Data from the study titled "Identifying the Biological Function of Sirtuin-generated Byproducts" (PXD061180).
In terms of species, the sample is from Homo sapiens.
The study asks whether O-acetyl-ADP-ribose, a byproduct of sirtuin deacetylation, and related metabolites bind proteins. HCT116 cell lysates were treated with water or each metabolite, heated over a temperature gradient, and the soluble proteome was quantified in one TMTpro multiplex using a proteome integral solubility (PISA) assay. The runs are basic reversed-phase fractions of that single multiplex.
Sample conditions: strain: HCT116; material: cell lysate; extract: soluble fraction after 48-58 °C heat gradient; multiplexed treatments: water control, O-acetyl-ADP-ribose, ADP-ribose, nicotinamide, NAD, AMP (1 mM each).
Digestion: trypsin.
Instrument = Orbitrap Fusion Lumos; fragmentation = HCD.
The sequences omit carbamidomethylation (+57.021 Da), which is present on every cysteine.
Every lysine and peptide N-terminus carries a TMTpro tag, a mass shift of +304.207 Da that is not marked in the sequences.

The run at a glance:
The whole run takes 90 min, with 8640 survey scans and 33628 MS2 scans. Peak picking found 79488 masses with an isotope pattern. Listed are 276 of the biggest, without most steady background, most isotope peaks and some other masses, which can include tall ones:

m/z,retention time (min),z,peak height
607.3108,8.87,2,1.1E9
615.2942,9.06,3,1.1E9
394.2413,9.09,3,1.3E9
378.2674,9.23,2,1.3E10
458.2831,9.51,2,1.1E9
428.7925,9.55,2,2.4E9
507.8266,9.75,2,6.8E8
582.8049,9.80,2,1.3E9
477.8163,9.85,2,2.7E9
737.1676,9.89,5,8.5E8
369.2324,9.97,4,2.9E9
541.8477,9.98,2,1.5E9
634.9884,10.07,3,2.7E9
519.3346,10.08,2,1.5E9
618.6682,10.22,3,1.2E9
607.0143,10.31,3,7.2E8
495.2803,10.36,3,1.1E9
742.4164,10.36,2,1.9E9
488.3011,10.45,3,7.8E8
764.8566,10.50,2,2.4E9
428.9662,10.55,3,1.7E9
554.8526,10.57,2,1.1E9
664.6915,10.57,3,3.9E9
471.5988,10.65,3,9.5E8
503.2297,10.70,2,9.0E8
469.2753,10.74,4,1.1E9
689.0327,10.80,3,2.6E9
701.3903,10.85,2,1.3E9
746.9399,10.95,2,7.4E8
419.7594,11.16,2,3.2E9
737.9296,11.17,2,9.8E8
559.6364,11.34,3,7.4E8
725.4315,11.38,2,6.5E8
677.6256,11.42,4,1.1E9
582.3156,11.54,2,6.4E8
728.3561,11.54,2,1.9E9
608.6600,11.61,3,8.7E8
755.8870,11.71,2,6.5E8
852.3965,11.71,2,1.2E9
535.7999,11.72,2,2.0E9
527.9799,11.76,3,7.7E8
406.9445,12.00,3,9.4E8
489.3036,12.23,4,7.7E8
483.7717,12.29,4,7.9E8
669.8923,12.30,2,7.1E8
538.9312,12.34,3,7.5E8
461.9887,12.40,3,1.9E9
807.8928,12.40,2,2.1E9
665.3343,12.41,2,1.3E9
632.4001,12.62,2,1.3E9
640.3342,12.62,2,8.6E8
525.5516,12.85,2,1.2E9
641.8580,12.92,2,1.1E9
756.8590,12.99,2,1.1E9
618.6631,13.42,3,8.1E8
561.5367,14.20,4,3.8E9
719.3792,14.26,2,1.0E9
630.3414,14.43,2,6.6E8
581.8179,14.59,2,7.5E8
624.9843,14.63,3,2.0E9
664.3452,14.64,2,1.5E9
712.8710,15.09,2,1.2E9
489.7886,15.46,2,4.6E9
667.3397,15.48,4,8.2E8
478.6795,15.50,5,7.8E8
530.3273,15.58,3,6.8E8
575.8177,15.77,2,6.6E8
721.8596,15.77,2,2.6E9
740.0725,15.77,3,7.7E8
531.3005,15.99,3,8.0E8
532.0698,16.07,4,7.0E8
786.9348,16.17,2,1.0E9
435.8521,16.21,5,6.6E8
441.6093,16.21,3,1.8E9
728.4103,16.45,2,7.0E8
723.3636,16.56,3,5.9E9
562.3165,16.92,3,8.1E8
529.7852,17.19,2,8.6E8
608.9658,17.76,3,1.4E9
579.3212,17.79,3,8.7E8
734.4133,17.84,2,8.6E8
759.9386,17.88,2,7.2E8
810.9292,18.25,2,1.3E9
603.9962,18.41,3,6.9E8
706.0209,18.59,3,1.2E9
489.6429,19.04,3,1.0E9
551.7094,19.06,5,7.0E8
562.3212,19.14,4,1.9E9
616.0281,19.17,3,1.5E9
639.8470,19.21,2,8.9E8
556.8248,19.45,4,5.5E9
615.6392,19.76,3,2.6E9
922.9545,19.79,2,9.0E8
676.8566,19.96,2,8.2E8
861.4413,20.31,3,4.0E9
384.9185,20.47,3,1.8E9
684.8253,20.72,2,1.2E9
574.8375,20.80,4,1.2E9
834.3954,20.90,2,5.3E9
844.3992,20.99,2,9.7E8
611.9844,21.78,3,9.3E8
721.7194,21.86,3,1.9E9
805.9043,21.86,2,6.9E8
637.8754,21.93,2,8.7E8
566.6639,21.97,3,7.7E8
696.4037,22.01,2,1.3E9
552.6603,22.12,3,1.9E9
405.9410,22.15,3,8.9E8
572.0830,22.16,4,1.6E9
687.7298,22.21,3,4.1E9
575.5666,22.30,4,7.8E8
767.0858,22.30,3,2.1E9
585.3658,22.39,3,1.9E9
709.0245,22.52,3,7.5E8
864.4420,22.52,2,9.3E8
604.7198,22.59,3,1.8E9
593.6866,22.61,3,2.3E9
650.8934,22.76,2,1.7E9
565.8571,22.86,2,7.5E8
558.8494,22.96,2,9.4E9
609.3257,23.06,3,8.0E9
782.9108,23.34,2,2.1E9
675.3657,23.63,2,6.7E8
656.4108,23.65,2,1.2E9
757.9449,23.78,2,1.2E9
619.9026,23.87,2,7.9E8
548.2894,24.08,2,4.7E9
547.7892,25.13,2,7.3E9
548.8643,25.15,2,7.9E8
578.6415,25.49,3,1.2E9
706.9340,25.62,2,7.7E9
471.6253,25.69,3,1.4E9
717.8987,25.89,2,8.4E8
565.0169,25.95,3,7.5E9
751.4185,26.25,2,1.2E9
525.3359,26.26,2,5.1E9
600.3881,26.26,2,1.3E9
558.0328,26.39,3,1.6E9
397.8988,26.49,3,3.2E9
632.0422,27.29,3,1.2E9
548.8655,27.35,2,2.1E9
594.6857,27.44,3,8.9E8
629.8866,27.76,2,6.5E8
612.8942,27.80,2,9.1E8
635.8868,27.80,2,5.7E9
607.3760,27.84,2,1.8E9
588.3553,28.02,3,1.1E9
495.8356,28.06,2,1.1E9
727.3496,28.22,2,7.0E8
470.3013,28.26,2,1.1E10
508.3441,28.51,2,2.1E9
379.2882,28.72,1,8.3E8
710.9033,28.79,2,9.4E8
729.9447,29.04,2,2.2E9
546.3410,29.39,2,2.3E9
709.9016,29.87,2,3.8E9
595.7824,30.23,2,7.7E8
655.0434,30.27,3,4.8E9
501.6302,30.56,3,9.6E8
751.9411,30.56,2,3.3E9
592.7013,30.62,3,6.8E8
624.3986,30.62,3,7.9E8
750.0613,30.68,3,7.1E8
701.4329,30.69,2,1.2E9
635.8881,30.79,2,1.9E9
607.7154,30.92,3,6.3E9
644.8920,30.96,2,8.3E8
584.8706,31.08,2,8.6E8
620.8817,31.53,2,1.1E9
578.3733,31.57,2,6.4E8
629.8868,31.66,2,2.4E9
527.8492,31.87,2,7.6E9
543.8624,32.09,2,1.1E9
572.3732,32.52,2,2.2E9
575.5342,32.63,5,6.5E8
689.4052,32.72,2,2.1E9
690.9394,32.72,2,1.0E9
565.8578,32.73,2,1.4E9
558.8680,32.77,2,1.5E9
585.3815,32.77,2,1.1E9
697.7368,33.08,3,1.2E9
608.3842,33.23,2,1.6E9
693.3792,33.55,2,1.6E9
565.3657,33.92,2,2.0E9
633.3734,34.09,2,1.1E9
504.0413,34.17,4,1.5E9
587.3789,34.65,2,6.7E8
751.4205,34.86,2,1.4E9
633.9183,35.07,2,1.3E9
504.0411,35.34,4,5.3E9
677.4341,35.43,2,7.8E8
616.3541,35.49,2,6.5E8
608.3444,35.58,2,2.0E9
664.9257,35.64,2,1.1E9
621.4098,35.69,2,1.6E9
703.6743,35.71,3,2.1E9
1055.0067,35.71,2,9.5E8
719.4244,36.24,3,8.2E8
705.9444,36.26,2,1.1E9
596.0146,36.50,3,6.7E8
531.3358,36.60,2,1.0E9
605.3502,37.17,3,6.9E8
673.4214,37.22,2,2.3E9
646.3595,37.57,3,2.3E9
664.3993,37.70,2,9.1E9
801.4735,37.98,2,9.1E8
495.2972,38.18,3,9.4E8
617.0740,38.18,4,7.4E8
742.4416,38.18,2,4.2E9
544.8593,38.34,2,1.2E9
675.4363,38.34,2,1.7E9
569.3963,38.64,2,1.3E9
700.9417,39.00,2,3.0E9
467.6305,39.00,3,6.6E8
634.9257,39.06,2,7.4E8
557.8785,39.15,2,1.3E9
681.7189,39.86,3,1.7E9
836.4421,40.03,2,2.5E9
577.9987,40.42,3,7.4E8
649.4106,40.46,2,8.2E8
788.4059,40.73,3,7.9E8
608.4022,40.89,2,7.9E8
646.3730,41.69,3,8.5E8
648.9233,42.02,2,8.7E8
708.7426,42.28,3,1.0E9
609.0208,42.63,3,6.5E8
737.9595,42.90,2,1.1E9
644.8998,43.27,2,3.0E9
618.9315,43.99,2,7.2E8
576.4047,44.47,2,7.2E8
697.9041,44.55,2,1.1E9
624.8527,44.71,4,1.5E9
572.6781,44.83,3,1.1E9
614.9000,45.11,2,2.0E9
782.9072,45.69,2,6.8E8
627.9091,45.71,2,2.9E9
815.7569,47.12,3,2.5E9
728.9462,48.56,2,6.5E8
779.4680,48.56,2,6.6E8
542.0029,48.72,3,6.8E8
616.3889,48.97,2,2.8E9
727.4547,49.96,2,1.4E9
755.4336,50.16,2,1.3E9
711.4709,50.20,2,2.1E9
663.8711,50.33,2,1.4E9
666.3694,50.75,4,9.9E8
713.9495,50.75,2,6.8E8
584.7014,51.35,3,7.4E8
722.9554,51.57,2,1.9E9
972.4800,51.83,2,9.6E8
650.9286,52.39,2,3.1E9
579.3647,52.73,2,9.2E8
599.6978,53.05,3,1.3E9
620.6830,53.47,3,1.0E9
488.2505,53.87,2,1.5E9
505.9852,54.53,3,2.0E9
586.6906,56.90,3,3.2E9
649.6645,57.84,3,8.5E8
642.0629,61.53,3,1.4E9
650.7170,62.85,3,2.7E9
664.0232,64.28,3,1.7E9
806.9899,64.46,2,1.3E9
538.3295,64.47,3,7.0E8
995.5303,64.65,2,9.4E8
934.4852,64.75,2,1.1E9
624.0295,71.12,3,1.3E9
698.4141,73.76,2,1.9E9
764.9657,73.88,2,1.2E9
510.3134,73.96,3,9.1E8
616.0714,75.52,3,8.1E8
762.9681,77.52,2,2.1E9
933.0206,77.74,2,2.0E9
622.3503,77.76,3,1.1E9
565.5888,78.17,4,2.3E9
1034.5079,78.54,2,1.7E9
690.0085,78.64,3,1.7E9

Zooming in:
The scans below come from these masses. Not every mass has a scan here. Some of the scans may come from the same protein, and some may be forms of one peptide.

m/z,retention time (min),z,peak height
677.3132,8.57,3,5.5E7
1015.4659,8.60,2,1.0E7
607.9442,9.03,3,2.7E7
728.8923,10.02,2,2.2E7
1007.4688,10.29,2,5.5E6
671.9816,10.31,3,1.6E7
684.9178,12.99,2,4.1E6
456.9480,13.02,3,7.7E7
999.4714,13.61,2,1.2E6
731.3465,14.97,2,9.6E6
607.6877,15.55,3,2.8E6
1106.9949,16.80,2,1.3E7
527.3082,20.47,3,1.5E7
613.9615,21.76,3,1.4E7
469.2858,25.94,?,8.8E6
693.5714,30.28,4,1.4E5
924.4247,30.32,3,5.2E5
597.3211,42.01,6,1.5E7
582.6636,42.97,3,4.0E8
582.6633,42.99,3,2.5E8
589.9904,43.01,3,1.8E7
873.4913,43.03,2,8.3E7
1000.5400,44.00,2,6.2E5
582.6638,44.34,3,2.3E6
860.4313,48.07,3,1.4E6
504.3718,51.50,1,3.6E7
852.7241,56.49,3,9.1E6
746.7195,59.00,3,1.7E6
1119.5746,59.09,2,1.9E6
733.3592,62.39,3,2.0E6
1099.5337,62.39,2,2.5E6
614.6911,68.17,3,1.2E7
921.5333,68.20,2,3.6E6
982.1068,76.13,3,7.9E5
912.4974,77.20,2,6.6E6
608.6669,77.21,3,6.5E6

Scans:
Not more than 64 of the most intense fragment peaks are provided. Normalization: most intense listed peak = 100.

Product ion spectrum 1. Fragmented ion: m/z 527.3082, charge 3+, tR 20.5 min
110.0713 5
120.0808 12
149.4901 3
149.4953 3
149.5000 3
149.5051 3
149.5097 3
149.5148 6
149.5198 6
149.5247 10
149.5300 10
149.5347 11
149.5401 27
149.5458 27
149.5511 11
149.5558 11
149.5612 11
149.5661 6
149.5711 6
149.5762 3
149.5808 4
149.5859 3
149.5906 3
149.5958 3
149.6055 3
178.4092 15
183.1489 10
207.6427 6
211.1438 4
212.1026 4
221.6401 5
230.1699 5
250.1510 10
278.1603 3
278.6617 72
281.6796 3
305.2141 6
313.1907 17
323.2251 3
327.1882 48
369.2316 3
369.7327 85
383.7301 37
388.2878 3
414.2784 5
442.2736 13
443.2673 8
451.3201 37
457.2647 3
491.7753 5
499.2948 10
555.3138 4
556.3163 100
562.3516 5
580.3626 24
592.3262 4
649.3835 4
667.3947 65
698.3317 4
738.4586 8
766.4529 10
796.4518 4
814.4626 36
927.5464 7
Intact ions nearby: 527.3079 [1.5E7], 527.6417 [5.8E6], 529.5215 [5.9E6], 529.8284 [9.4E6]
Explained peaks:
b3	556.3163
b3(2+)	278.6617
y3	667.3947
b4(2+)	327.1882
b5(2+)	383.7301
y1	451.3201
y4	814.4626
y2	580.3626
b1	442.2736
F immonium	120.0808
b5	766.4529
b2	499.2948
b2(2+)	250.1510
int PL-CO	183.1489
a5	738.4586
y5	927.5464
whole tag	305.2141
b7-H2O(2+)	491.7753
y2-H2O	562.3516
b1(2+)	221.6401
H immonium	110.0713
a1	414.2784
y3-H2O	649.3835
y4-H2O	796.4518
int PL	211.1438
int GGP	212.1026
y2-H2O(2+)	281.6796
b6(2+)	457.2647
Top candidate: HGGPLFSEK (confidence 0.99)
Protein: Ras-related protein Rab-43 (RAB43, Q86YS6)

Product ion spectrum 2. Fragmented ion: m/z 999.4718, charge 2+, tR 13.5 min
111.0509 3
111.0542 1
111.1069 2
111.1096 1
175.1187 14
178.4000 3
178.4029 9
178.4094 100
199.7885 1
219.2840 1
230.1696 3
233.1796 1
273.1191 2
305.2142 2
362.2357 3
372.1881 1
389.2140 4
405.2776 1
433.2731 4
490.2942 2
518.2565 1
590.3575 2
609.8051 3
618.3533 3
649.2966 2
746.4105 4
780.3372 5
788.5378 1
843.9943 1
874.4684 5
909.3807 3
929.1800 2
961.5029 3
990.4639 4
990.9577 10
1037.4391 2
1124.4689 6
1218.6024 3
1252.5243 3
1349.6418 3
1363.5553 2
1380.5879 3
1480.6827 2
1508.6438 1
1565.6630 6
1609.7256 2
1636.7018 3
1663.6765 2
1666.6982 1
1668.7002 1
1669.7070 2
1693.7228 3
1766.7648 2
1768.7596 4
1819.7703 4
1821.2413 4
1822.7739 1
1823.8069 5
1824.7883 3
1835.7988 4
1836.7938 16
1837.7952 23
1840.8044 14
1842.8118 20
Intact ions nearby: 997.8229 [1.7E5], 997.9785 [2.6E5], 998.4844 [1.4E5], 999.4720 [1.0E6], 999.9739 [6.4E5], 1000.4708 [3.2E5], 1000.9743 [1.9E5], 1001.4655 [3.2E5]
Explained peaks:
y1	175.1187
precursor-NH3(2+)	990.9577
y9	1124.4689
y13	1565.6630
b14	1823.8069
b6	874.4684
y6	780.3372
b5	746.4105
y3	389.2140
b2	433.2731
precursor-H2O(2+)	990.4639
y10	1252.5243
b1	362.2357
y11	1380.5879
b4	618.3533
y14	1636.7018
b10	1349.6418
b9	1218.6024
y7	909.3807
b7	961.5029
whole tag	305.2142
y5	649.2966
y2-NH3	273.1191
b3	490.2942
b12	1609.7256
y11-NH3	1363.5553
y8	1037.4391
a4	590.3575
b11	1480.6827
a2	405.2776
y4	518.2565
y3-NH3	372.1881
y12	1508.6438
Top candidate: GAGQQQSQEMMEVDR (confidence 0.99)
Protein: Protein phosphatase 1 regulatory subunit 7 (PPP1R7, Q15435)

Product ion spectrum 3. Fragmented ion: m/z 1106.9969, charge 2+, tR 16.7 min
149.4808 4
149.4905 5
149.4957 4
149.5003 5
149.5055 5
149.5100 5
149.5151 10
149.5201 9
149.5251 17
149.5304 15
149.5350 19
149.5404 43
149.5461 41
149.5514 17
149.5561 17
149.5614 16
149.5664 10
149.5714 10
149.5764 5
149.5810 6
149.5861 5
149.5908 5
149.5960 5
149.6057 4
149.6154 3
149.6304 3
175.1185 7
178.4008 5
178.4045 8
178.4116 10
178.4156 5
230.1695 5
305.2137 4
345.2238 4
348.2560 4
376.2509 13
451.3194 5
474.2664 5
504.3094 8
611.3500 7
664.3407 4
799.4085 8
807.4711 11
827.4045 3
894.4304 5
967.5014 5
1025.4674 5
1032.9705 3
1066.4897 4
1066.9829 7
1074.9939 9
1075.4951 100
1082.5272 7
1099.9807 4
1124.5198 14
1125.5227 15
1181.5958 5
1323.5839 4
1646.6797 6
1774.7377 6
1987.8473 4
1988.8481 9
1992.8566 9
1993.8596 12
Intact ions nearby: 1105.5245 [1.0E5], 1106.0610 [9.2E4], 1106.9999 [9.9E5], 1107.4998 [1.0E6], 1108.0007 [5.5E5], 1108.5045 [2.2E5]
Explained peaks:
y9+i	1125.5227
y9	1124.5198
b1	376.2509
precursor-CH4SO(2+)	1074.9939
a4	799.4085
b2	504.3094
y1	175.1185
b6-CH4SO	1025.4674
y7	894.4304
y4	474.2664
y3	345.2238
whole tag	305.2137
b3	664.3407
a1	348.2560
b4	827.4045
Top candidate: AQCYM(+15.99)DTEQYEEAVR (confidence 0.90)
Protein: DnaJ homolog subfamily C member 7 (DNAJC7, Q99615)

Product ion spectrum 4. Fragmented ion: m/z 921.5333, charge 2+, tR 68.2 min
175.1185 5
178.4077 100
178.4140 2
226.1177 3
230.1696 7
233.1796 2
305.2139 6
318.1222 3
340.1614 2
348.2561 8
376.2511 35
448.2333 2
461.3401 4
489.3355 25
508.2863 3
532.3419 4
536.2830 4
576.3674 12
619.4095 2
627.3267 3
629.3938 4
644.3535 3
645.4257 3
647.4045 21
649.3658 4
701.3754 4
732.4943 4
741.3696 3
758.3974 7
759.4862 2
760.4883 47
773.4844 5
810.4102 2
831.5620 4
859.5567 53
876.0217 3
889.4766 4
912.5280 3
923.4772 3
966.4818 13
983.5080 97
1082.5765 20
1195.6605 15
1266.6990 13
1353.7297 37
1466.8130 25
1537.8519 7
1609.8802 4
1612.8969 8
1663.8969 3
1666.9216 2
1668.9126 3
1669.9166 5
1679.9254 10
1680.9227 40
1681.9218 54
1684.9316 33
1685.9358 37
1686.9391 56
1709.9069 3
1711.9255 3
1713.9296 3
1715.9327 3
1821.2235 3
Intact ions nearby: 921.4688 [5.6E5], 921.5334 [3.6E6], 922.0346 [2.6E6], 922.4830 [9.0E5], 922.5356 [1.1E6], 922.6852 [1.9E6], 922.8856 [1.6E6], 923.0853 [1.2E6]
Explained peaks:
y9	983.5080
b6	859.5567
b5	760.4883
y13	1353.7297
b1	376.2511
y14	1466.8130
b2	489.3355
b4	647.4045
y10	1082.5765
y11	1195.6605
y12	1266.6990
y9-NH3	966.4818
b3	576.3674
a1	348.2561
y7	758.3974
whole tag	305.2139
y1	175.1185
b4-H2O	629.3938
a6	831.5620
y6	701.3754
a5	732.4943
int PQGGPV	536.2830
a2	461.3401
y5	644.3535
precursor-H2O(2+)	912.5280
y7-NH3	741.3696
y5-NH3	627.3267
y2-NH3	318.1222
int PQ	226.1177
a4	619.4095
y3	448.2333
int PQGG	340.1614
Top candidate: AISALVPQGGPVLCR (confidence 0.99)
Protein: Metastasis-associated protein MTA1 (MTA1, Q13330)

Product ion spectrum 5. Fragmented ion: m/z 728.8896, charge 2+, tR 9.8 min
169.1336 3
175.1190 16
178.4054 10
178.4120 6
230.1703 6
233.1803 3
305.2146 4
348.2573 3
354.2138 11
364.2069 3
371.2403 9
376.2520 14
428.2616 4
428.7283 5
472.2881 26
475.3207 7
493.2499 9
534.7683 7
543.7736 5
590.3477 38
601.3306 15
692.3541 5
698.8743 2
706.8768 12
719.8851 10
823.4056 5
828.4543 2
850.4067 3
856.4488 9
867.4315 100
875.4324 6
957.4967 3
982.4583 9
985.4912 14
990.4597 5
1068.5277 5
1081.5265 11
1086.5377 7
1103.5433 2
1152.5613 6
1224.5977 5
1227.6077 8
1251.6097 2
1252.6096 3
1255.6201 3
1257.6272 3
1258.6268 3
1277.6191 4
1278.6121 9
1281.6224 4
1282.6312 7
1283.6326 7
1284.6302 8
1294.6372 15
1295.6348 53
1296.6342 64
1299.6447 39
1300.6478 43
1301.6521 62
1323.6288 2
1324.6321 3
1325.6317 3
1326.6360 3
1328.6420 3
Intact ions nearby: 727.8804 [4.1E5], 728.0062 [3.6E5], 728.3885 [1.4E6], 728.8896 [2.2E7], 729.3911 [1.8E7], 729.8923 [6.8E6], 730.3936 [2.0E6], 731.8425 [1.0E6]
Explained peaks:
y7	867.4315
b3	590.3477
y4	472.2881
y1	175.1190
y5	601.3306
b1	376.2520
b6	985.4912
y3-NH3	354.2138
y9	1081.5265
precursor-H2O(2+)	719.8851
b5	856.4488
y8	982.4583
b6(2+)	493.2499
y3	371.2403
b7	1086.5377
b2	475.3207
b7-H2O(2+)	534.7683
b7-H2O	1068.5277
b7(2+)	543.7736
b5(2+)	428.7283
whole tag	305.2146
a1	348.2573
y7-NH3	850.4067
a6	957.4967
a5	828.4543
Top candidate: AVDHEETPVR (confidence 0.99)
Protein: Discoidin, CUB and LCCL domain-containing protein 2 (DCBLD2, Q96PD2)

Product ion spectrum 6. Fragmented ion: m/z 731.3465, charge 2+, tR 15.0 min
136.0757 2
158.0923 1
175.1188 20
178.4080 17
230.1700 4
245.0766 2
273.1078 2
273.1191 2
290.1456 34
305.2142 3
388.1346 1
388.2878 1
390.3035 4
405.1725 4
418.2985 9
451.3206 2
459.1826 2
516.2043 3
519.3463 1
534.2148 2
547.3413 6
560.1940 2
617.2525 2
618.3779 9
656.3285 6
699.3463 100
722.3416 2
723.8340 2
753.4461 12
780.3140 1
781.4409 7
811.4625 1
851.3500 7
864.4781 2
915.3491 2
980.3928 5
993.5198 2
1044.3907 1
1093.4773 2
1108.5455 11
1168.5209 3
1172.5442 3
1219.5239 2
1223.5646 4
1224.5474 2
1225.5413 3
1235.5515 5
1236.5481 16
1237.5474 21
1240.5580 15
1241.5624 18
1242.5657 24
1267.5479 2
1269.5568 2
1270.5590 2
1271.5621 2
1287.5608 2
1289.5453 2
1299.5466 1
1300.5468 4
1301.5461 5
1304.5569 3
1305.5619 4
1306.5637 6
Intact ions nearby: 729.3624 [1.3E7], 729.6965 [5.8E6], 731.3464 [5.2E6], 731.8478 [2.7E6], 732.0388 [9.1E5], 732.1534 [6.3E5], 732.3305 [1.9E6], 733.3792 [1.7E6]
Explained peaks:
precursor-CH4SO(2+)	699.3463
y2	290.1456
y1	175.1188
a4	753.4461
b7-CH4SO	1108.5455
b3	618.3779
b1	418.2985
b4	781.4409
y7-CH4SO	851.3500
b2	547.3413
y8-CH4SO	980.3928
a1	390.3035
y3	405.1725
whole tag	305.2142
y4-H2O	516.2043
b7	1172.5442
Y immonium	136.0757
y2-NH3	273.1191
b5-CH4SO	864.4781
precursor-H2O(2+)	722.3416
b6-CH4SO	993.5198
b8	1287.5608
y7	915.3491
b8-H2O+2i	1271.5621
y4	534.2148
b8-H2O+i	1270.5590
b8-H2O	1269.5568
y5-CH4SO	617.2525
a2	519.3463
y8	1044.3907
y6-CH4SO	780.3140
y1-NH3	158.0923
Top candidate: IEAYM(+15.99)EDDR (confidence 0.99)
Protein: Inositol-tetrakisphosphate 1-kinase (ITPK1, Q13572)

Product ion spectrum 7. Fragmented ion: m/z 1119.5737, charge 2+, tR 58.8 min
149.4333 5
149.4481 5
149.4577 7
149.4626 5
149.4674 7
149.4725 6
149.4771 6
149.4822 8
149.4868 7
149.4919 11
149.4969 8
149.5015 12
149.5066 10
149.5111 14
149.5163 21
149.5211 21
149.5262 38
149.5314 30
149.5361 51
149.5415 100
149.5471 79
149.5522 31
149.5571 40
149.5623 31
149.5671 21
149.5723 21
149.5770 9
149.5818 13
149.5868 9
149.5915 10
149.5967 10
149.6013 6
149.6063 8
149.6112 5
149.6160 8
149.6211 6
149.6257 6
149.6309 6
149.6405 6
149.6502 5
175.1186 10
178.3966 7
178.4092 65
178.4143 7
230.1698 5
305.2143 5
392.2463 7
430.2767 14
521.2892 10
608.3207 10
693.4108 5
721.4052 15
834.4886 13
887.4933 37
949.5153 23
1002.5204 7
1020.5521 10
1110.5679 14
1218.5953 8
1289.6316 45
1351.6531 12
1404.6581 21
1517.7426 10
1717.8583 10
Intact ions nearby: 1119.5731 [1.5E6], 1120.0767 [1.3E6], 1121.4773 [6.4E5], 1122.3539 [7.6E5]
Explained peaks:
y12	1289.6316
y8	887.4933
b6	949.5153
y13	1404.6581
b4	721.4052
precursor-H2O(2+)	1110.5679
y4	430.2767
b5	834.4886
b10	1351.6531
y14	1517.7426
y16	1717.8583
b7	1020.5521
b2	521.2892
y1	175.1186
b3	608.3207
y11	1218.5953
y9	1002.5204
b1	392.2463
a4	693.4108
whole tag	305.2143
Top candidate: SESLIDASEDSQLEAAIR (confidence 0.99)
Protein: UBX domain-containing protein 7 (UBXN7, O94888)

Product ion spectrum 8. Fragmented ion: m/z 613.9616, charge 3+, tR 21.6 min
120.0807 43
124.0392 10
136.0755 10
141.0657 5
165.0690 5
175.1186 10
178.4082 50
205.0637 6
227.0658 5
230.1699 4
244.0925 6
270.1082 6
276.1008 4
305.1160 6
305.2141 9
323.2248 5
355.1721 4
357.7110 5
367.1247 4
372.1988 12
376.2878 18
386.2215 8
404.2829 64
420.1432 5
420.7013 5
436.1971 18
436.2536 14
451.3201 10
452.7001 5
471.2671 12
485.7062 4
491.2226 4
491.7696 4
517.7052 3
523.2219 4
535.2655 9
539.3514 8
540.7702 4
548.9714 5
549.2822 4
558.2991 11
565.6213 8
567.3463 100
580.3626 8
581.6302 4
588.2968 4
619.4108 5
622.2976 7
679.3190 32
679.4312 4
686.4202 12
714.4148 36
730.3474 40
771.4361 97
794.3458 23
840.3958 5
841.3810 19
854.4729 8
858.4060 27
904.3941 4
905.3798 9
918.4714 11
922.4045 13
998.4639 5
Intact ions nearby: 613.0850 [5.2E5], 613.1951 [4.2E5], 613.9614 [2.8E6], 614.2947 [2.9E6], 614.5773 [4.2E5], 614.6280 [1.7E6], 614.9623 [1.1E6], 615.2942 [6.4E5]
Explained peaks:
b2	567.3463
b4	771.4361
b1	404.2829
F immonium	120.0807
y7-CH4SO	730.3474
b3	714.4148
y6	679.3190
y8-CH4SO	858.4060
y7	794.3458
a1	376.2878
y3	436.1971
y8	922.4045
y3-CH4SO	372.1988
a3	686.4202
y4-CH4SO	471.2671
y5-CH4SO	558.2991
b5	918.4714
Y immonium	136.0755
y1	175.1186
y4	535.2655
whole tag	305.2141
y8-NH3	905.3798
a2	539.3514
b5-CH4SO	854.4729
y5	622.2976
int GM(+15.99)	205.0637
int QD	244.0925
y8-H2O(2+)	452.7001
int M(+15.99)Q	276.1008
y8-H2O	904.3941
Top candidate: VYFGM(+15.99)QDGSVNM(+15.99)R (confidence 0.99)
Protein: Ribose-5-phosphate isomerase (RPIA, P49247)

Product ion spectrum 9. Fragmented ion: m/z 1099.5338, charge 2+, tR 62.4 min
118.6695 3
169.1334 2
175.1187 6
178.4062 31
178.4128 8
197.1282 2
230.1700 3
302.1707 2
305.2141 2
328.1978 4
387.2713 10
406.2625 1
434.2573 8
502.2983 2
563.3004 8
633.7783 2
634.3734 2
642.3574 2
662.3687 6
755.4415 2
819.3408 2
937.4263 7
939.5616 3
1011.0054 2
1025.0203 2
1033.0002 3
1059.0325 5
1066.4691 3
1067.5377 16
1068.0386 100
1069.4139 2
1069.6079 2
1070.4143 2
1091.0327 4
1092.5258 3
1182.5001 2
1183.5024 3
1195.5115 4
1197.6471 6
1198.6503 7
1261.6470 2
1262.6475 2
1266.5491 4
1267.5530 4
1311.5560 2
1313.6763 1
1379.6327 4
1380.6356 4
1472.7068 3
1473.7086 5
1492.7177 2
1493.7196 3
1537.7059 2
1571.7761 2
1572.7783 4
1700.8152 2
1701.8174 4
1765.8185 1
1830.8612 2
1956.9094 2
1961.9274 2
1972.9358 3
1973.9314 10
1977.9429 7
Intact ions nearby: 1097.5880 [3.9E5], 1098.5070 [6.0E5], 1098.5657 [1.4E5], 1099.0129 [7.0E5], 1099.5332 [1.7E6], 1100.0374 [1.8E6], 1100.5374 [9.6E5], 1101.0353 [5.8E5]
Explained peaks:
precursor-CH4SO(2+)	1067.5377
y3	387.2713
b2	563.3004
b1	434.2573
y11-CH4SO+i	1198.6503
b5	937.4263
b3	662.3687
y11-CH4SO	1197.6471
y1	175.1187
y13-CH4SO+i	1473.7086
b8+i	1267.5530
b9+i	1380.6356
b8	1266.5491
precursor-NH3(2+)	1091.0327
b9	1379.6327
b7	1195.5115
y14-CH4SO+i	1572.7783
b10+i	1493.7196
y13-CH4SO	1472.7068
b6	1066.4691
y9-CH4SO	939.5616
y11+i	1262.6475
b10	1492.7177
y7-CH4SO	755.4415
y6-CH4SO	642.3574
y14-CH4SO	1571.7761
y11	1261.6470
y15-CH4SO	1700.8152
whole tag	305.2141
a3	634.3734
y4	502.2983
a1	406.2625
Top candidate: EEVCDEEALLGM(+15.99)DLVR (confidence 0.99)
Protein: Secernin-3 (SCRN3, Q0VDG4)

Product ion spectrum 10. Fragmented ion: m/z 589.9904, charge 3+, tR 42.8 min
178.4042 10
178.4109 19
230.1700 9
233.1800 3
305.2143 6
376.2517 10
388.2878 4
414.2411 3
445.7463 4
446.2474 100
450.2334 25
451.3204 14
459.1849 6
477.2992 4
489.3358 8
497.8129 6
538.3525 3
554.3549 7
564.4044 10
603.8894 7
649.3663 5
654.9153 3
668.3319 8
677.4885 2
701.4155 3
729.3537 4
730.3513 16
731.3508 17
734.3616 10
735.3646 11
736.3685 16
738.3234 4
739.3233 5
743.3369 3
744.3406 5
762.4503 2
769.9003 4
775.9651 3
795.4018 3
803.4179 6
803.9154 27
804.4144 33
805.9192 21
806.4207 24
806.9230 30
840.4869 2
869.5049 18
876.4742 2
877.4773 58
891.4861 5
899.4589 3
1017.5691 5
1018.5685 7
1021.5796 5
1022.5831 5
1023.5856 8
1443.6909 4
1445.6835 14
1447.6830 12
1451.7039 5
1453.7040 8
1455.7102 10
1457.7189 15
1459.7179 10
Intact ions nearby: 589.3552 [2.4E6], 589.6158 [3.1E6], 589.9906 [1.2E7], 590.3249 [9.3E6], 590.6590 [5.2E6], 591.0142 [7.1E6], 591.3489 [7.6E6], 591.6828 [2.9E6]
Explained peaks:
y5	869.5049
y1	451.3204
b1	376.2517
b2	489.3358
whole tag	305.2143
b3	649.3663
y2	538.3525
y3	701.4155
b5	899.4589
b4	762.4503
Top candidate: AICIDPAYSK + a sodium ion in place of a proton (+21.982 Da) (site open) (confidence 0.40)
Protein: Small glutamine-rich tetratricopeptide repeat-containing protein alpha (SGTA, O43765), if the peptide is right

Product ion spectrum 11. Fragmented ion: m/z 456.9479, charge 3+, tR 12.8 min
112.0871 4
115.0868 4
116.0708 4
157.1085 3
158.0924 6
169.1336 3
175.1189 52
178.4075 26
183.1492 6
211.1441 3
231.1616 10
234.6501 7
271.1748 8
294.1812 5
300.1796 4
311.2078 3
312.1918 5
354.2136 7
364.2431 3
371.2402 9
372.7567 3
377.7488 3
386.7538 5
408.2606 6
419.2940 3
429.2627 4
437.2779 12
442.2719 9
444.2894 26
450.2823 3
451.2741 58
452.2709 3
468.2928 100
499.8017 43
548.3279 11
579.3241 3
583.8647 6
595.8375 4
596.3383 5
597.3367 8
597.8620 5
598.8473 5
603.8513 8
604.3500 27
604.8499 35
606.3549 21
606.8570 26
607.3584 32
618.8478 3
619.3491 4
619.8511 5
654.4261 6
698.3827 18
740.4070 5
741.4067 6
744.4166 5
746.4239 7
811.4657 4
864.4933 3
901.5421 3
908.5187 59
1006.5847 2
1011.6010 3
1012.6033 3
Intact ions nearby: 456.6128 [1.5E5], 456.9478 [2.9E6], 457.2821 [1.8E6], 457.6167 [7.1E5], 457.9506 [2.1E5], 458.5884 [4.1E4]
Explained peaks:
y4	468.2928
y8	908.5187
b5(2+)	451.2741
y1	175.1189
b6(2+)	499.8017
y6	698.3827
b7(2+)	548.3279
b1(2+)	231.1616
b5-H2O(2+)	442.2719
y3	371.2402
b2-NH3(2+)	271.1748
y5	597.3367
y3-NH3	354.2136
y4(2+)	234.6501
b3-NH3	654.4261
y1-NH3	158.0924
int PL-CO	183.1492
b4(2+)	386.7538
b8(2+)	597.8620
int PPV	294.1812
int PLT	312.1918
R-NH3 immonium	112.0871
y7	811.4657
y1-H2O	157.1085
y4-H2O	450.2823
b5	901.5421
b4-H2O(2+)	377.7488
y5-H2O	579.3241
int PL	211.1441
Top candidate: RPLTEPPVR (confidence 0.99)
Protein: UBX domain-containing protein 7 (UBXN7, O94888)

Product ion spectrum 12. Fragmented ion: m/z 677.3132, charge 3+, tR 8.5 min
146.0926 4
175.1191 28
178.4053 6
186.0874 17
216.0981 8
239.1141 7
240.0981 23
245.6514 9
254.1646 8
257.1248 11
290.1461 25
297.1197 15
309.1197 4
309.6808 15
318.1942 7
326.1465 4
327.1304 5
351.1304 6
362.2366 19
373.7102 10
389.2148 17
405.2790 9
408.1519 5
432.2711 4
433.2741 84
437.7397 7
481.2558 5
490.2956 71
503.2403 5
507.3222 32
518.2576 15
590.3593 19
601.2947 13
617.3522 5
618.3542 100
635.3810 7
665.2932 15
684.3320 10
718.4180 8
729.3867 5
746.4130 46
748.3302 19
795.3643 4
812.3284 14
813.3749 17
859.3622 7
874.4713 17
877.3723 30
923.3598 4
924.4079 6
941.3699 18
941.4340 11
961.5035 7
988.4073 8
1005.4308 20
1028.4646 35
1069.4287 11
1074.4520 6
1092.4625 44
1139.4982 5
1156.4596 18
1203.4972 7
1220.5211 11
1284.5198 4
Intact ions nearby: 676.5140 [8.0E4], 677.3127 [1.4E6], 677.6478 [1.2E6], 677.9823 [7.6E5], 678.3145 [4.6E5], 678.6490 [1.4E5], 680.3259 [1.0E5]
Relative to scan 2, the neutral mass is about 31.99 Da heavier. Recurring here: scan 2's b3, b4, b5, b6, b7, y1, y3 and y4. Shifted by that mass: scan 2's y6 to 812.3284, y7 to 941.3699, y8 to 1069.4287, y9 to 1156.4596, y10 to 1284.5198.
Explained peaks:
b4	618.3542
b2	433.2741
b3	490.2956
b5	746.4130
y9-CH4SO	1092.4625
y7-CH4SO	877.3723
y1	175.1191
y2	290.1461
y8-CH4SO	1005.4308
b1	362.2366
a4	590.3593
y6-CH4SO	748.3302
y9	1156.4596
y7	941.3699
y3	389.2148
int GQ	186.0874
b6	874.4713
y4	518.2576
y5	665.2932
y6	812.3284
y5-CH4SO	601.2947
y10-CH4SO	1220.5211
y8	1069.4287
int QQ	257.1248
a2	405.2790
int QS	216.0981
a5	718.4180
b7	961.5035
b5-NH3	729.3867
y10	1284.5198
y7-H2O	923.3598
Top candidate: GAGQQQSQEM(+15.99)M(+15.99)EVDR (confidence 0.99)
Protein: Protein phosphatase 1 regulatory subunit 7 (PPP1R7, Q15435)

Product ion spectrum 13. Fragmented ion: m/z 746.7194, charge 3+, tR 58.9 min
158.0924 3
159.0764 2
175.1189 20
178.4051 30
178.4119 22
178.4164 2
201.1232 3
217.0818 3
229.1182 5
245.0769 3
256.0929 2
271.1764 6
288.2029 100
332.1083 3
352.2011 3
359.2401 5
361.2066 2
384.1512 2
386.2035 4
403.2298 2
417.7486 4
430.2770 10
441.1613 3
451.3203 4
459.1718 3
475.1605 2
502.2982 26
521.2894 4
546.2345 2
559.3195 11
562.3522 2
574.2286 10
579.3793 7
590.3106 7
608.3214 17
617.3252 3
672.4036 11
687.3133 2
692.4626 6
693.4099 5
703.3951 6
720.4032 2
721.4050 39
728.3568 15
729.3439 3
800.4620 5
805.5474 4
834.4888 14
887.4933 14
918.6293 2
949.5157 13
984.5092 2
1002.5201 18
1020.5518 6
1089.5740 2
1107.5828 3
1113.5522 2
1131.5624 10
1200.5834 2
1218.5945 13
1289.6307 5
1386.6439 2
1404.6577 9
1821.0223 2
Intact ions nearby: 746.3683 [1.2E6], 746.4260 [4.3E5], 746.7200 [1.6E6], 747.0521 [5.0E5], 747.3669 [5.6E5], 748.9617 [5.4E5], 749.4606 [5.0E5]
Same neutral mass as scan 7, at another charge and at about the same time. Shared peaks include scan 7's b7, y1, y4, y8, y9, y11, y12 and y13.
Explained peaks:
y2	288.2029
b4	721.4050
y1	175.1189
y9	1002.5201
b3	608.3214
y8	887.4933
b5	834.4888
y11	1218.5945
b6	949.5157
y6	672.4036
y5	559.3195
y4	430.2770
y10	1131.5624
y13	1404.6577
b3-H2O	590.3106
y2-NH3	271.1764
b7	1020.5518
b4-H2O	703.3951
int ID	229.1182
y7	800.4620
a4	693.4099
y12	1289.6307
y3	359.2401
b2	521.2894
int ED	245.0769
y1-NH3	158.0924
int ES	217.0818
int SL	201.1232
b8	1107.5828
int SED	332.1083
y11-H2O	1200.5834
y10-H2O	1113.5522
b8-H2O	1089.5740
int AS	159.0764
y13-H2O	1386.6439
y9-H2O	984.5092
Top candidate: SESLIDASEDSQLEAAIR (confidence 0.99)
Protein: UBX domain-containing protein 7 (UBXN7, O94888)

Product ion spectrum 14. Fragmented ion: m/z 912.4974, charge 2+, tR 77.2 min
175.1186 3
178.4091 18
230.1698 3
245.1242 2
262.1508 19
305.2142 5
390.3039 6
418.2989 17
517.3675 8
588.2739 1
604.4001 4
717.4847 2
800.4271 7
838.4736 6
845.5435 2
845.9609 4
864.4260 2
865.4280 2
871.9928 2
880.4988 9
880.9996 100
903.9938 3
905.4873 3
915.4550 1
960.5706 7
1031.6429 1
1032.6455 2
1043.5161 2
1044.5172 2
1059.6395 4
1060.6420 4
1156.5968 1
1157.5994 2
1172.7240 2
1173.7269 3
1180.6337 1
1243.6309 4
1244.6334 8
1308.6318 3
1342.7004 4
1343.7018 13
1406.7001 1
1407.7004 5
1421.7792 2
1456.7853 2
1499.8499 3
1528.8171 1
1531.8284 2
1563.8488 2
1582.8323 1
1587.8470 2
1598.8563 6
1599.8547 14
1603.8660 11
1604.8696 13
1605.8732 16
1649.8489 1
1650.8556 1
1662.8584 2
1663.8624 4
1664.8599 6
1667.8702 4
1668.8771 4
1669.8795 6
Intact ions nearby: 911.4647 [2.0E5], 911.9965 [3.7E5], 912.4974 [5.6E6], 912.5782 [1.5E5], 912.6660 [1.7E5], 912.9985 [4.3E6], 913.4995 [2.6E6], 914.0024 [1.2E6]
Explained peaks:
y2	262.1508
b1	418.2989
precursor-CH4SO(2+)	880.4988
b2	517.3675
b6	960.5706
y7-CH4SO	800.4271
a1	390.3039
whole tag	305.2142
y12-CH4SO	1342.7004
b7+i	1060.6420
b3	604.4001
b7	1059.6395
y11-CH4SO	1243.6309
y1	175.1186
b4	717.4847
y7+i	865.4280
b5	845.5435
y7	864.4260
b8	1172.7240
y2-NH3	245.1242
y9-CH4SO	1043.5161
a7+i	1032.6455
a7	1031.6429
y12	1406.7001
y5-CH4SO	588.2739
y8-CH4SO	915.4550
y10-CH4SO	1156.5968
Top candidate: IVSLQDVLM(+15.99)QDSR (confidence 0.99)
Protein: Cyclin-dependent kinase 1 (CDK1, P06493)

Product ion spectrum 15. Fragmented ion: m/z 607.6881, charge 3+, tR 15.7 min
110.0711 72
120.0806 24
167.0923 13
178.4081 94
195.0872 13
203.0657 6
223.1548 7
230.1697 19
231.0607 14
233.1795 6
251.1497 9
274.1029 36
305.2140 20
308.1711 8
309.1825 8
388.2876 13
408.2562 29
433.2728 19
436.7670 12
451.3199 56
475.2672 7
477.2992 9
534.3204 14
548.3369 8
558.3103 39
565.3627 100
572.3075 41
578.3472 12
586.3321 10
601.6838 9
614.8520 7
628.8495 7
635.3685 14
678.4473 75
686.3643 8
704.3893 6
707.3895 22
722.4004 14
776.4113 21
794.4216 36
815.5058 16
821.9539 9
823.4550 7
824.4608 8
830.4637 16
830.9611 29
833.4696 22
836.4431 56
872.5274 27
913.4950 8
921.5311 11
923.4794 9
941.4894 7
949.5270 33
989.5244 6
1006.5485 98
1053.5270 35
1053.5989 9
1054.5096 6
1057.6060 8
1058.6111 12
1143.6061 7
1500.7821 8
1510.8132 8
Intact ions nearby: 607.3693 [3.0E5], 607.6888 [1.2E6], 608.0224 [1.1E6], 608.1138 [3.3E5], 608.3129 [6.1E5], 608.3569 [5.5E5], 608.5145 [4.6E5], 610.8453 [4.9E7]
Explained peaks:
y2	565.3627
b7	1006.5485
y3	678.4473
H immonium	110.0711
y1	451.3199
b5	836.4431
b8(2+)	572.3075
b6	949.5270
y4(2+)	408.2562
y5	872.5274
whole tag	305.2140
b1	433.2728
y4	815.5058
b4	722.4004
b3	635.3685
b2	534.3204
int GH	195.0872
int GH-CO	167.0923
y5(2+)	436.7670
a6	921.5311
precursor-H2O(3+)	601.6838
int HL	251.1497
int LGH	308.1711
y2-NH3	548.3369
int HL-CO	223.1548
b8	1143.6061
b9(2+)	628.8495
b4-H2O	704.3893
b7-NH3	989.5244
Top candidate: QTTSNLGHLNK (confidence 0.99)
Protein: 26S proteasome non-ATPase regulatory subunit 14 (PSMD14, O00487)

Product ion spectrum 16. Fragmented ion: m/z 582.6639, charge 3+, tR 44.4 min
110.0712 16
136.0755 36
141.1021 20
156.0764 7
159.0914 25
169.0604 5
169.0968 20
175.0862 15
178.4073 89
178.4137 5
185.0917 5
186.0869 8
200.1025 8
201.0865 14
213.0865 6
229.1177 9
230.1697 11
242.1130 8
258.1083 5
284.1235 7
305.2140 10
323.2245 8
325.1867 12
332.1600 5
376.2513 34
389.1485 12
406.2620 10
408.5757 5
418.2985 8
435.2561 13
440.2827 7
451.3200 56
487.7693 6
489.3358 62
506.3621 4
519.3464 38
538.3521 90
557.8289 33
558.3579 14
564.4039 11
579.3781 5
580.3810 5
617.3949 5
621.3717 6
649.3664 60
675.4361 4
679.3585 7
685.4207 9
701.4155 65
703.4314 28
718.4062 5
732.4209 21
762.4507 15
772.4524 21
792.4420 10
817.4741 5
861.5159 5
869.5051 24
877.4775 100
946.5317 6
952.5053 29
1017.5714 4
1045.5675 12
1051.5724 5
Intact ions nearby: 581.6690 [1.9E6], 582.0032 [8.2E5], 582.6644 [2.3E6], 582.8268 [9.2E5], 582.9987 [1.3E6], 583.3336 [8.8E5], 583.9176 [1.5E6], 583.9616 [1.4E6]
Explained peaks:
b5	877.4775
y2	538.3521
y3	701.4155
b2	489.3358
b3	649.3664
y1	451.3200
Y immonium	136.0755
b1	376.2513
y5	869.5051
y4	772.4524
int PA	169.0968
int PA-CO	141.1021
b4	762.4507
y5(2+)	435.2561
b7	1045.5675
int CID	389.1485
whole tag	305.2140
int ID	229.1177
int DPA	284.1235
a3	621.3717
int DP	213.0865
int DP-CO	185.0917
int PAY	332.1600
a7	1017.5714
Top candidate: AICIDPAYSK (confidence 0.99)
Protein: Small glutamine-rich tetratricopeptide repeat-containing protein alpha (SGTA, O43765)

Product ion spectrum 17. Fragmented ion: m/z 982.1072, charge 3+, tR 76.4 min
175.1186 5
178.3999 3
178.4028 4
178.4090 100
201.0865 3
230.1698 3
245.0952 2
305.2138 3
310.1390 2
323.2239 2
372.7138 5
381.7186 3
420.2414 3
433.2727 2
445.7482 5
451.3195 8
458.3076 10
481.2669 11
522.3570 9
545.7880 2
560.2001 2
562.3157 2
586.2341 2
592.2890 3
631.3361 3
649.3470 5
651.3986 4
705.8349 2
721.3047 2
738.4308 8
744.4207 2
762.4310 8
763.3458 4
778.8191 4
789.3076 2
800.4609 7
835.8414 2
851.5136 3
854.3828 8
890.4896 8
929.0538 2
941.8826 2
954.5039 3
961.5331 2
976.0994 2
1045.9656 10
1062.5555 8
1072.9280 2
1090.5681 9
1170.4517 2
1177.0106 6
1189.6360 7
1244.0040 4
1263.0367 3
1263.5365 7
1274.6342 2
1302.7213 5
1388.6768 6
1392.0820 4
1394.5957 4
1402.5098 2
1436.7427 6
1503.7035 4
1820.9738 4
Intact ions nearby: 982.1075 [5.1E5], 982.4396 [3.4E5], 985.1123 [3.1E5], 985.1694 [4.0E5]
Explained peaks:
y18(2+)	1045.9656
y4	458.3076
y9	1062.5555
b5	854.3828
y22(2+)+i	1263.5365
y7	800.4609
y12	1388.6768
y20(2+)	1177.0106
y1	175.1186
y13	1503.7035
b3	592.2890
y22(2+)	1263.0367
b1	420.2414
whole tag	305.2138
y11	1274.6342
precursor-H2O(3+)	976.0994
Top candidate: DGDFDYSTVDDNPDFDNLDIVAR, carrying a sodium ion in place of a proton (+21.982 Da) at an undetermined site (confidence 0.40)
Protein: Coiled-coil domain-containing protein 97 (CCDC97, Q96F63), if the peptide is right

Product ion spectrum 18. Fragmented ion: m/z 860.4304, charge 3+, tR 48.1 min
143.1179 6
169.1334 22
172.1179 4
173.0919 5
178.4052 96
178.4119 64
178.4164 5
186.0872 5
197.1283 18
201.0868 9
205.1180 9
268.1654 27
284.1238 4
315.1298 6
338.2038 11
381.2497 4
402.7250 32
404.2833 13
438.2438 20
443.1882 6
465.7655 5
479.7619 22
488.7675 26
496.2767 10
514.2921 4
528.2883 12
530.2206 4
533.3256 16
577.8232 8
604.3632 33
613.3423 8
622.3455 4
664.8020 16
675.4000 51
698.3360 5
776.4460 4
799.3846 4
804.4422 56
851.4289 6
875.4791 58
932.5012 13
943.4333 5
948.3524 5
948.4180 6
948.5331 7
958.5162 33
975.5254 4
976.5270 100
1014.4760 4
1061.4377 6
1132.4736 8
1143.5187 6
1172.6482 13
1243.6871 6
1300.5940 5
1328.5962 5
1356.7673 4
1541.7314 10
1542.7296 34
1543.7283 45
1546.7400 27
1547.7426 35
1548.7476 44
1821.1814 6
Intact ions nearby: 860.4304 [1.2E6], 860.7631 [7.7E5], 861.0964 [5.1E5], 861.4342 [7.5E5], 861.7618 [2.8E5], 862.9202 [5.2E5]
Explained peaks:
b7	976.5270
b6	875.4791
b5	804.4422
b4	675.4000
b3	604.3632
b7-H2O	958.5162
int PVA	268.1654
b2	533.3256
b9	1172.6482
b1	404.2833
int PVALD	496.2767
y2	205.1180
a7	948.5331
b10	1243.6871
int AEN	315.1298
b11	1356.7673
int PVAL	381.2497
a5	776.4460
Top candidate: VEAAEATPVALDSDTSGAENAAVS (confidence 0.90)
Protein: Coiled-coil domain-containing protein 97 (CCDC97, Q96F63)

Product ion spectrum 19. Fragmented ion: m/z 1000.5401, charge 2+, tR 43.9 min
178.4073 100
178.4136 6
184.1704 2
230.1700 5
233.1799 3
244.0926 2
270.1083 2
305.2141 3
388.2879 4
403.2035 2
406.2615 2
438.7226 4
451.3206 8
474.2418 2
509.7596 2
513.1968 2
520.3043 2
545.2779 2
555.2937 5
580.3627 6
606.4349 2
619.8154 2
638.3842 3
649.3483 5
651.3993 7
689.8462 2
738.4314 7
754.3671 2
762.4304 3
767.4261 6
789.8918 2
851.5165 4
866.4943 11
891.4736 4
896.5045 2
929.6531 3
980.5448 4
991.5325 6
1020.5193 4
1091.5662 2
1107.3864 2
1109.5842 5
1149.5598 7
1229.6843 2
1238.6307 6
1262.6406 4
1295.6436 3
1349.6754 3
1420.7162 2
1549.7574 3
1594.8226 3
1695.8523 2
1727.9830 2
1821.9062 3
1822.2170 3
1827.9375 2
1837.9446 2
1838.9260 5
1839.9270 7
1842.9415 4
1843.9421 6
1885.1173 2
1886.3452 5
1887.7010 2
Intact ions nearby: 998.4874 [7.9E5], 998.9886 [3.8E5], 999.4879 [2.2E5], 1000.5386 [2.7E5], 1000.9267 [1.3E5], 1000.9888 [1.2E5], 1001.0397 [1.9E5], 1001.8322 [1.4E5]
Explained peaks:
y1	451.3206
y4	738.4314
y3	651.3993
b7	1149.5598
precursor-H2O(2+)	991.5325
y8	1238.6307
y2	580.3627
b3	649.3483
b6	1020.5193
y5	851.5165
b5	891.4736
b8	1262.6406
b9	1349.6754
b11	1549.7574
whole tag	305.2141
y11	1594.8226
b4	762.4304
b10	1420.7162
b1	406.2615
b2	520.3043
Top candidate: TNELEEELSAEK (confidence 0.99)
Protein: Cortactin-binding protein 2 (CTTNBP2, Q8WZ74)

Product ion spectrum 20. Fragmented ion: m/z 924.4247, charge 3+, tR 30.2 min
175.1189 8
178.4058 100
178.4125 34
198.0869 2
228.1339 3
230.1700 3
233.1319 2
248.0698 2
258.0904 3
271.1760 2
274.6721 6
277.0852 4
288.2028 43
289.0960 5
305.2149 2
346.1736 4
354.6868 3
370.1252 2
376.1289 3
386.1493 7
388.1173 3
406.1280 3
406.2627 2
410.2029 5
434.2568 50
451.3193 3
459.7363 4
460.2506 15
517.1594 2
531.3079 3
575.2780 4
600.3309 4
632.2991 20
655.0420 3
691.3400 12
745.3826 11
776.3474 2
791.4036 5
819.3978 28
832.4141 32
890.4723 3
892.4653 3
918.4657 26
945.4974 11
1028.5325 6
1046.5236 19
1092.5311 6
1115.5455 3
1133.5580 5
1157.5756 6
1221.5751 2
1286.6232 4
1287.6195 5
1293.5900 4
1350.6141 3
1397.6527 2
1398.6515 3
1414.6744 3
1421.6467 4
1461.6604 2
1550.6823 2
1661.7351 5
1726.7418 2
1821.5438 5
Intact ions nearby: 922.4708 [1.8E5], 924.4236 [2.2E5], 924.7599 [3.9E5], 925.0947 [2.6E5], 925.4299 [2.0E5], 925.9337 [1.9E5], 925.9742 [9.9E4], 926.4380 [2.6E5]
Explained peaks:
b1	434.2568
y2	288.2028
y8	832.4141
b4	819.3978
b5	918.4657
y6	632.2991
b6	1046.5236
y4	460.2506
b3	691.3400
y7	745.3826
y9	945.4974
y1	175.1189
int PCQ	386.1493
y11-CH4SO	1157.5756
y10	1092.5311
y10-CH4SO	1028.5325
b7	1133.5580
y12-CH4SO+i	1287.6195
int CQ	289.0960
a4	791.4036
y15-CH4SO	1661.7351
y5	575.2780
y12-CH4SO	1286.6232
int EM(+15.99)	277.0852
b9	1421.6467
b8	1293.5900
int QSC	376.1289
int EEM(+15.99)-H2O	388.1173
y12	1350.6141
a5	890.4723
int QV	228.1339
b2	531.3079
int PC	258.0904
int EEM(+15.99)	406.1280
y13-CH4SO	1414.6744
b7-H2O	1115.5455
y11	1221.5751
int SC	248.0698
b10	1550.6823
y2-NH3	271.1760
whole tag	305.2149
y13-NH3	1461.6604
a1	406.2627
Top candidate: EPCQVQSCQEEM(+15.99)ISLGDGDIR (confidence 0.99)
Protein: Condensin complex subunit 2 (NCAPH, Q15003)

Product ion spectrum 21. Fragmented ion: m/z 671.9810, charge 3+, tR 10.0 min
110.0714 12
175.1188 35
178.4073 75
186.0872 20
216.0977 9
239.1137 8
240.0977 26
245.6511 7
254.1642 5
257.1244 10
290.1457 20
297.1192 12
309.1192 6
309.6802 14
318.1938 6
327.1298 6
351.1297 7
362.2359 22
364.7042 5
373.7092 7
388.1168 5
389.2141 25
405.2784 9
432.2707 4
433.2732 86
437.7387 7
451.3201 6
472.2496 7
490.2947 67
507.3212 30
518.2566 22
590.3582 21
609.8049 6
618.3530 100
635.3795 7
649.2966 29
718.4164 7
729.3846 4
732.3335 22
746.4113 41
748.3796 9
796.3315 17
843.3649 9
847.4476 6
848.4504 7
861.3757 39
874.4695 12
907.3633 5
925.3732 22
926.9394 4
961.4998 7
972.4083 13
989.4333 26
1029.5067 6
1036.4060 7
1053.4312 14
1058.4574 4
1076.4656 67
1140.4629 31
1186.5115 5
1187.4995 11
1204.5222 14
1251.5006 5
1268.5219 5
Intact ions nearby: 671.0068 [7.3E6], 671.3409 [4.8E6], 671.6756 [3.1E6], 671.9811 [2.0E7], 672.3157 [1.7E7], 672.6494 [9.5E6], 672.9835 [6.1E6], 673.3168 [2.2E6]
Compared with scan 12, the neutral mass is about 16.00 Da lighter. Recurring here: that scan's b4, b5, b6, b7, y1, y2, y3 and y4. Moved by the same mass: that scan's y5 to 649.2966, y6 to 796.3315, y7 to 925.3732, y8 to 1053.4312, y9 to 1140.4629.
Explained peaks:
b4	618.3530
b2	433.2732
y9-CH4SO	1076.4656
b3	490.2947
b5	746.4113
y7-CH4SO	861.3757
y1	175.1188
y9	1140.4629
y5	649.2966
y8-CH4SO	989.4333
y3	389.2141
y4	518.2566
b1	362.2359
y6-CH4SO	732.3335
y7	925.3732
a4	590.3582
int GQ	186.0872
y2	290.1457
y6	796.3315
y8	1053.4312
y10-CH4SO	1204.5222
b6	874.4695
int QQ	257.1244
int QS	216.0977
a2	405.2784
a5	718.4164
b7	961.4998
y8-NH3	1036.4060
y10	1268.5219
y10-NH3	1251.5006
y7-H2O	907.3633
b5-NH3	729.3846
Top candidate: GAGQQQSQEM(+15.99)MEVDR (confidence 0.95)
Protein: Protein phosphatase 1 regulatory subunit 7 (PPP1R7, Q15435)

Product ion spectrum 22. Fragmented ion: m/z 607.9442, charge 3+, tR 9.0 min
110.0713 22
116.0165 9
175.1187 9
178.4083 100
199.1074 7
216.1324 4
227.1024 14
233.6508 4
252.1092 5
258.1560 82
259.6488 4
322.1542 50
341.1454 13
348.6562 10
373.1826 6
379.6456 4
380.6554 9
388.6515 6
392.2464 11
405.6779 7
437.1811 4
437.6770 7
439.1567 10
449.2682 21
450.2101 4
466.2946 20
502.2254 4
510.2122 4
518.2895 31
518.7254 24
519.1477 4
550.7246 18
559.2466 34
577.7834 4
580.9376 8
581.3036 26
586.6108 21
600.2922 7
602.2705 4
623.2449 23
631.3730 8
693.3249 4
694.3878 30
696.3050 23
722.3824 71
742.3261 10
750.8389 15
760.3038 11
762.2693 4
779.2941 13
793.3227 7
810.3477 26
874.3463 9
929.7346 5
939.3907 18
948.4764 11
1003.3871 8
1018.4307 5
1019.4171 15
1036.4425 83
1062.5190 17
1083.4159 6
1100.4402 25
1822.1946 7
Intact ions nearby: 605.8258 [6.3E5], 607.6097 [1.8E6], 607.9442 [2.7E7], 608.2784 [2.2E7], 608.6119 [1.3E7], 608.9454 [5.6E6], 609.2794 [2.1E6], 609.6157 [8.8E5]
Explained peaks:
y9-CH4SO	1036.4425
y2-CH4SO	258.1560
b4	722.3824
y2	322.1542
y5-CH4SO	559.2466
a4	694.3878
y7-CH4SO	810.3477
a3	581.3036
y9	1100.4402
y9-CH4SO(2+)	518.7254
y6-CH4SO	696.3050
y5	623.2449
H immonium	110.0713
b2	449.2682
precursor-CH4SO(3+)	586.6108
y9(2+)	550.7246
y8-CH4SO	939.3907
b7	1062.5190
b11(2+)	750.8389
int PEN	341.1454
b6	948.4764
y6	760.3038
b1	392.2464
y6-CH4SO(2+)	348.6562
b11-NH3(2+)	742.3261
int HGED	439.1567
y6(2+)	380.6554
y1	175.1187
y7	874.3463
y8	1003.3871
y7(2+)	437.6770
b8(2+)	600.2922
y7-CH4SO(2+)	405.6779
y9-NH3	1083.4159
y3-CH4SO	373.1826
b10(2+)	693.3249
y4-CH4SO	502.2254
y3	437.1811
precursor-NH3(3+)	602.2705
Top candidate: SGCIPENHGEDM(+15.99)R (confidence 0.99)
Protein: Pseudouridylate synthase 1 homolog (PUS1, Q9Y606)

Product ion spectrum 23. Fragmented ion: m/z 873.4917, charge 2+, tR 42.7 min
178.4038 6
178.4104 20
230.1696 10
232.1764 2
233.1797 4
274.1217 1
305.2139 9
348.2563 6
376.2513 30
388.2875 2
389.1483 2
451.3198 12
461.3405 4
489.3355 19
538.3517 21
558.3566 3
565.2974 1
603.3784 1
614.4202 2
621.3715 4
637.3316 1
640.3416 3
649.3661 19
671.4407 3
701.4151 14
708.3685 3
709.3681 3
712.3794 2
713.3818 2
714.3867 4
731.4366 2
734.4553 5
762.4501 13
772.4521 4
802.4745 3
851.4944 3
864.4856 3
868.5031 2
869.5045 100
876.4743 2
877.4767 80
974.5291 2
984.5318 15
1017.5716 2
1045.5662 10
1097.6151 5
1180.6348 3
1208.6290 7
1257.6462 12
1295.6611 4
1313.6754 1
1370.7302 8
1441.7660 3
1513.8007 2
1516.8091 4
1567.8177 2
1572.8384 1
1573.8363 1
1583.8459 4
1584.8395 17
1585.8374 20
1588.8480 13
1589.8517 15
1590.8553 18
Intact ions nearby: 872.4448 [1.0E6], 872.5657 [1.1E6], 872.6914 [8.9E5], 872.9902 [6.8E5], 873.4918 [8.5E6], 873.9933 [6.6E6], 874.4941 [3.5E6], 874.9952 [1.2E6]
Same neutral mass as scan 16, in a different charge state, but 2 min earlier. Recurring here: that scan's b4, b5, b7, y1, y2, y3, y4 and y5.
Explained peaks:
y5	869.5045
b5	877.4767
b1	376.2513
y2	538.3517
b2	489.3355
b3	649.3661
y6	984.5318
y3	701.4151
b4	762.4501
y8	1257.6462
y1	451.3198
b7	1045.5662
whole tag	305.2139
y9	1370.7302
b8	1208.6290
a1	348.2563
a4	734.4553
y7	1097.6151
y4	772.4521
a2	461.3405
b9	1295.6611
a3	621.3715
a8	1180.6348
y5-H2O	851.4944
precursor-H2O(2+)	864.4856
b6	974.5291
a7	1017.5716
int CID	389.1483
int IC	274.1217
Top candidate: AICIDPAYSK (confidence 0.99)
Protein: Small glutamine-rich tetratricopeptide repeat-containing protein alpha (SGTA, O43765)

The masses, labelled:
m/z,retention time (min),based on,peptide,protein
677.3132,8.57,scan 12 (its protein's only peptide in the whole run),GAGQQQSQEM(+15.99)M(+15.99)EVDR,PPP1R7 (rests on one peptide)
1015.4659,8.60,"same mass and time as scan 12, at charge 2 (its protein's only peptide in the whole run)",GAGQQQSQEM(+15.99)M(+15.99)EVDR,PPP1R7 (rests on one peptide)
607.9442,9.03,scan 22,SGCIPENHGEDM(+15.99)R,PUS1
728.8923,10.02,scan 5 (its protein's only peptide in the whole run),AVDHEETPVR,DCBLD2 (rests on one peptide)
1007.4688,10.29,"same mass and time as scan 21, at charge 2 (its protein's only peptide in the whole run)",GAGQQQSQEM(+15.99)MEVDR,PPP1R7 (rests on one peptide)
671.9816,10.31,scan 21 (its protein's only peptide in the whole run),GAGQQQSQEM(+15.99)MEVDR,PPP1R7 (rests on one peptide)
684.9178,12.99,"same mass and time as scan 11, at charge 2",RPLTEPPVR,UBXN7
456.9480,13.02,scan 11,RPLTEPPVR,UBXN7
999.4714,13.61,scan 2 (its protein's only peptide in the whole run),GAGQQQSQEMMEVDR,PPP1R7 (rests on one peptide)
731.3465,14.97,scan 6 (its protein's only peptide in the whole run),IEAYM(+15.99)EDDR,ITPK1 (rests on one peptide)
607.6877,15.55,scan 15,QTTSNLGHLNK,PSMD14
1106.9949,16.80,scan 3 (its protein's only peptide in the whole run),AQCYM(+15.99)DTEQYEEAVR,DNAJC7 (rests on one peptide)
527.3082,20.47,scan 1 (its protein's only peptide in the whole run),HGGPLFSEK,RAB43 (rests on one peptide)
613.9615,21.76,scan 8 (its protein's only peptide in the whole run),VYFGM(+15.99)QDGSVNM(+15.99)R,RPIA (rests on one peptide)
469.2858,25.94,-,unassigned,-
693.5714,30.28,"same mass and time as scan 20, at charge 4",EPCQVQSCQEEM(+15.99)ISLGDGDIR,NCAPH
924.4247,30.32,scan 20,EPCQVQSCQEEM(+15.99)ISLGDGDIR,NCAPH
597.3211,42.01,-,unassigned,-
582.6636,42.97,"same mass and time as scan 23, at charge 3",AICIDPAYSK,SGTA
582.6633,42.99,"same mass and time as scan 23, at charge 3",AICIDPAYSK,SGTA
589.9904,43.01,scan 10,AICIDPAYSK + a sodium ion in place of a proton (+21.982 Da) (site open) (only a guess),"SGTA, if the peptide is right"
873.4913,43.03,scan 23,AICIDPAYSK,SGTA
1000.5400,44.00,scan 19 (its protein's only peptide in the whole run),TNELEEELSAEK,CTTNBP2 (rests on one peptide)
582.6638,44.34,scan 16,AICIDPAYSK,SGTA
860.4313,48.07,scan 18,VEAAEATPVALDSDTSGAENAAVS,CCDC97
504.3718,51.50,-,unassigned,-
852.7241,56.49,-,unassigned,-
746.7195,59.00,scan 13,SESLIDASEDSQLEAAIR,UBXN7
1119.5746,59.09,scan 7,SESLIDASEDSQLEAAIR,UBXN7
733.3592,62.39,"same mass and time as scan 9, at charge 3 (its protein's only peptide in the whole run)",EEVCDEEALLGM(+15.99)DLVR,SCRN3 (rests on one peptide)
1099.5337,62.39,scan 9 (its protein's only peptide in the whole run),EEVCDEEALLGM(+15.99)DLVR,SCRN3 (rests on one peptide)
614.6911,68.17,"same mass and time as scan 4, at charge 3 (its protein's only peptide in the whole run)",AISALVPQGGPVLCR,MTA1 (rests on one peptide)
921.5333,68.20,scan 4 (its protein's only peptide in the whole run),AISALVPQGGPVLCR,MTA1 (rests on one peptide)
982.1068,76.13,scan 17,DGDFDYSTVDDNPDFDNLDIVAR with a sodium ion in place of a proton (+21.982 Da); the site is not settled (only a guess),"CCDC97, if the peptide is right"
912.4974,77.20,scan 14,IVSLQDVLM(+15.99)QDSR,CDK1
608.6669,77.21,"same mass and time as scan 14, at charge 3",IVSLQDVLM(+15.99)QDSR,CDK1

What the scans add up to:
- Scans 7, 11 and 13: 2 peptides of UBX domain-containing protein 7 (UBXN7, O94888). These scans cover residues 278-295 and 364-372 of its 489 residues.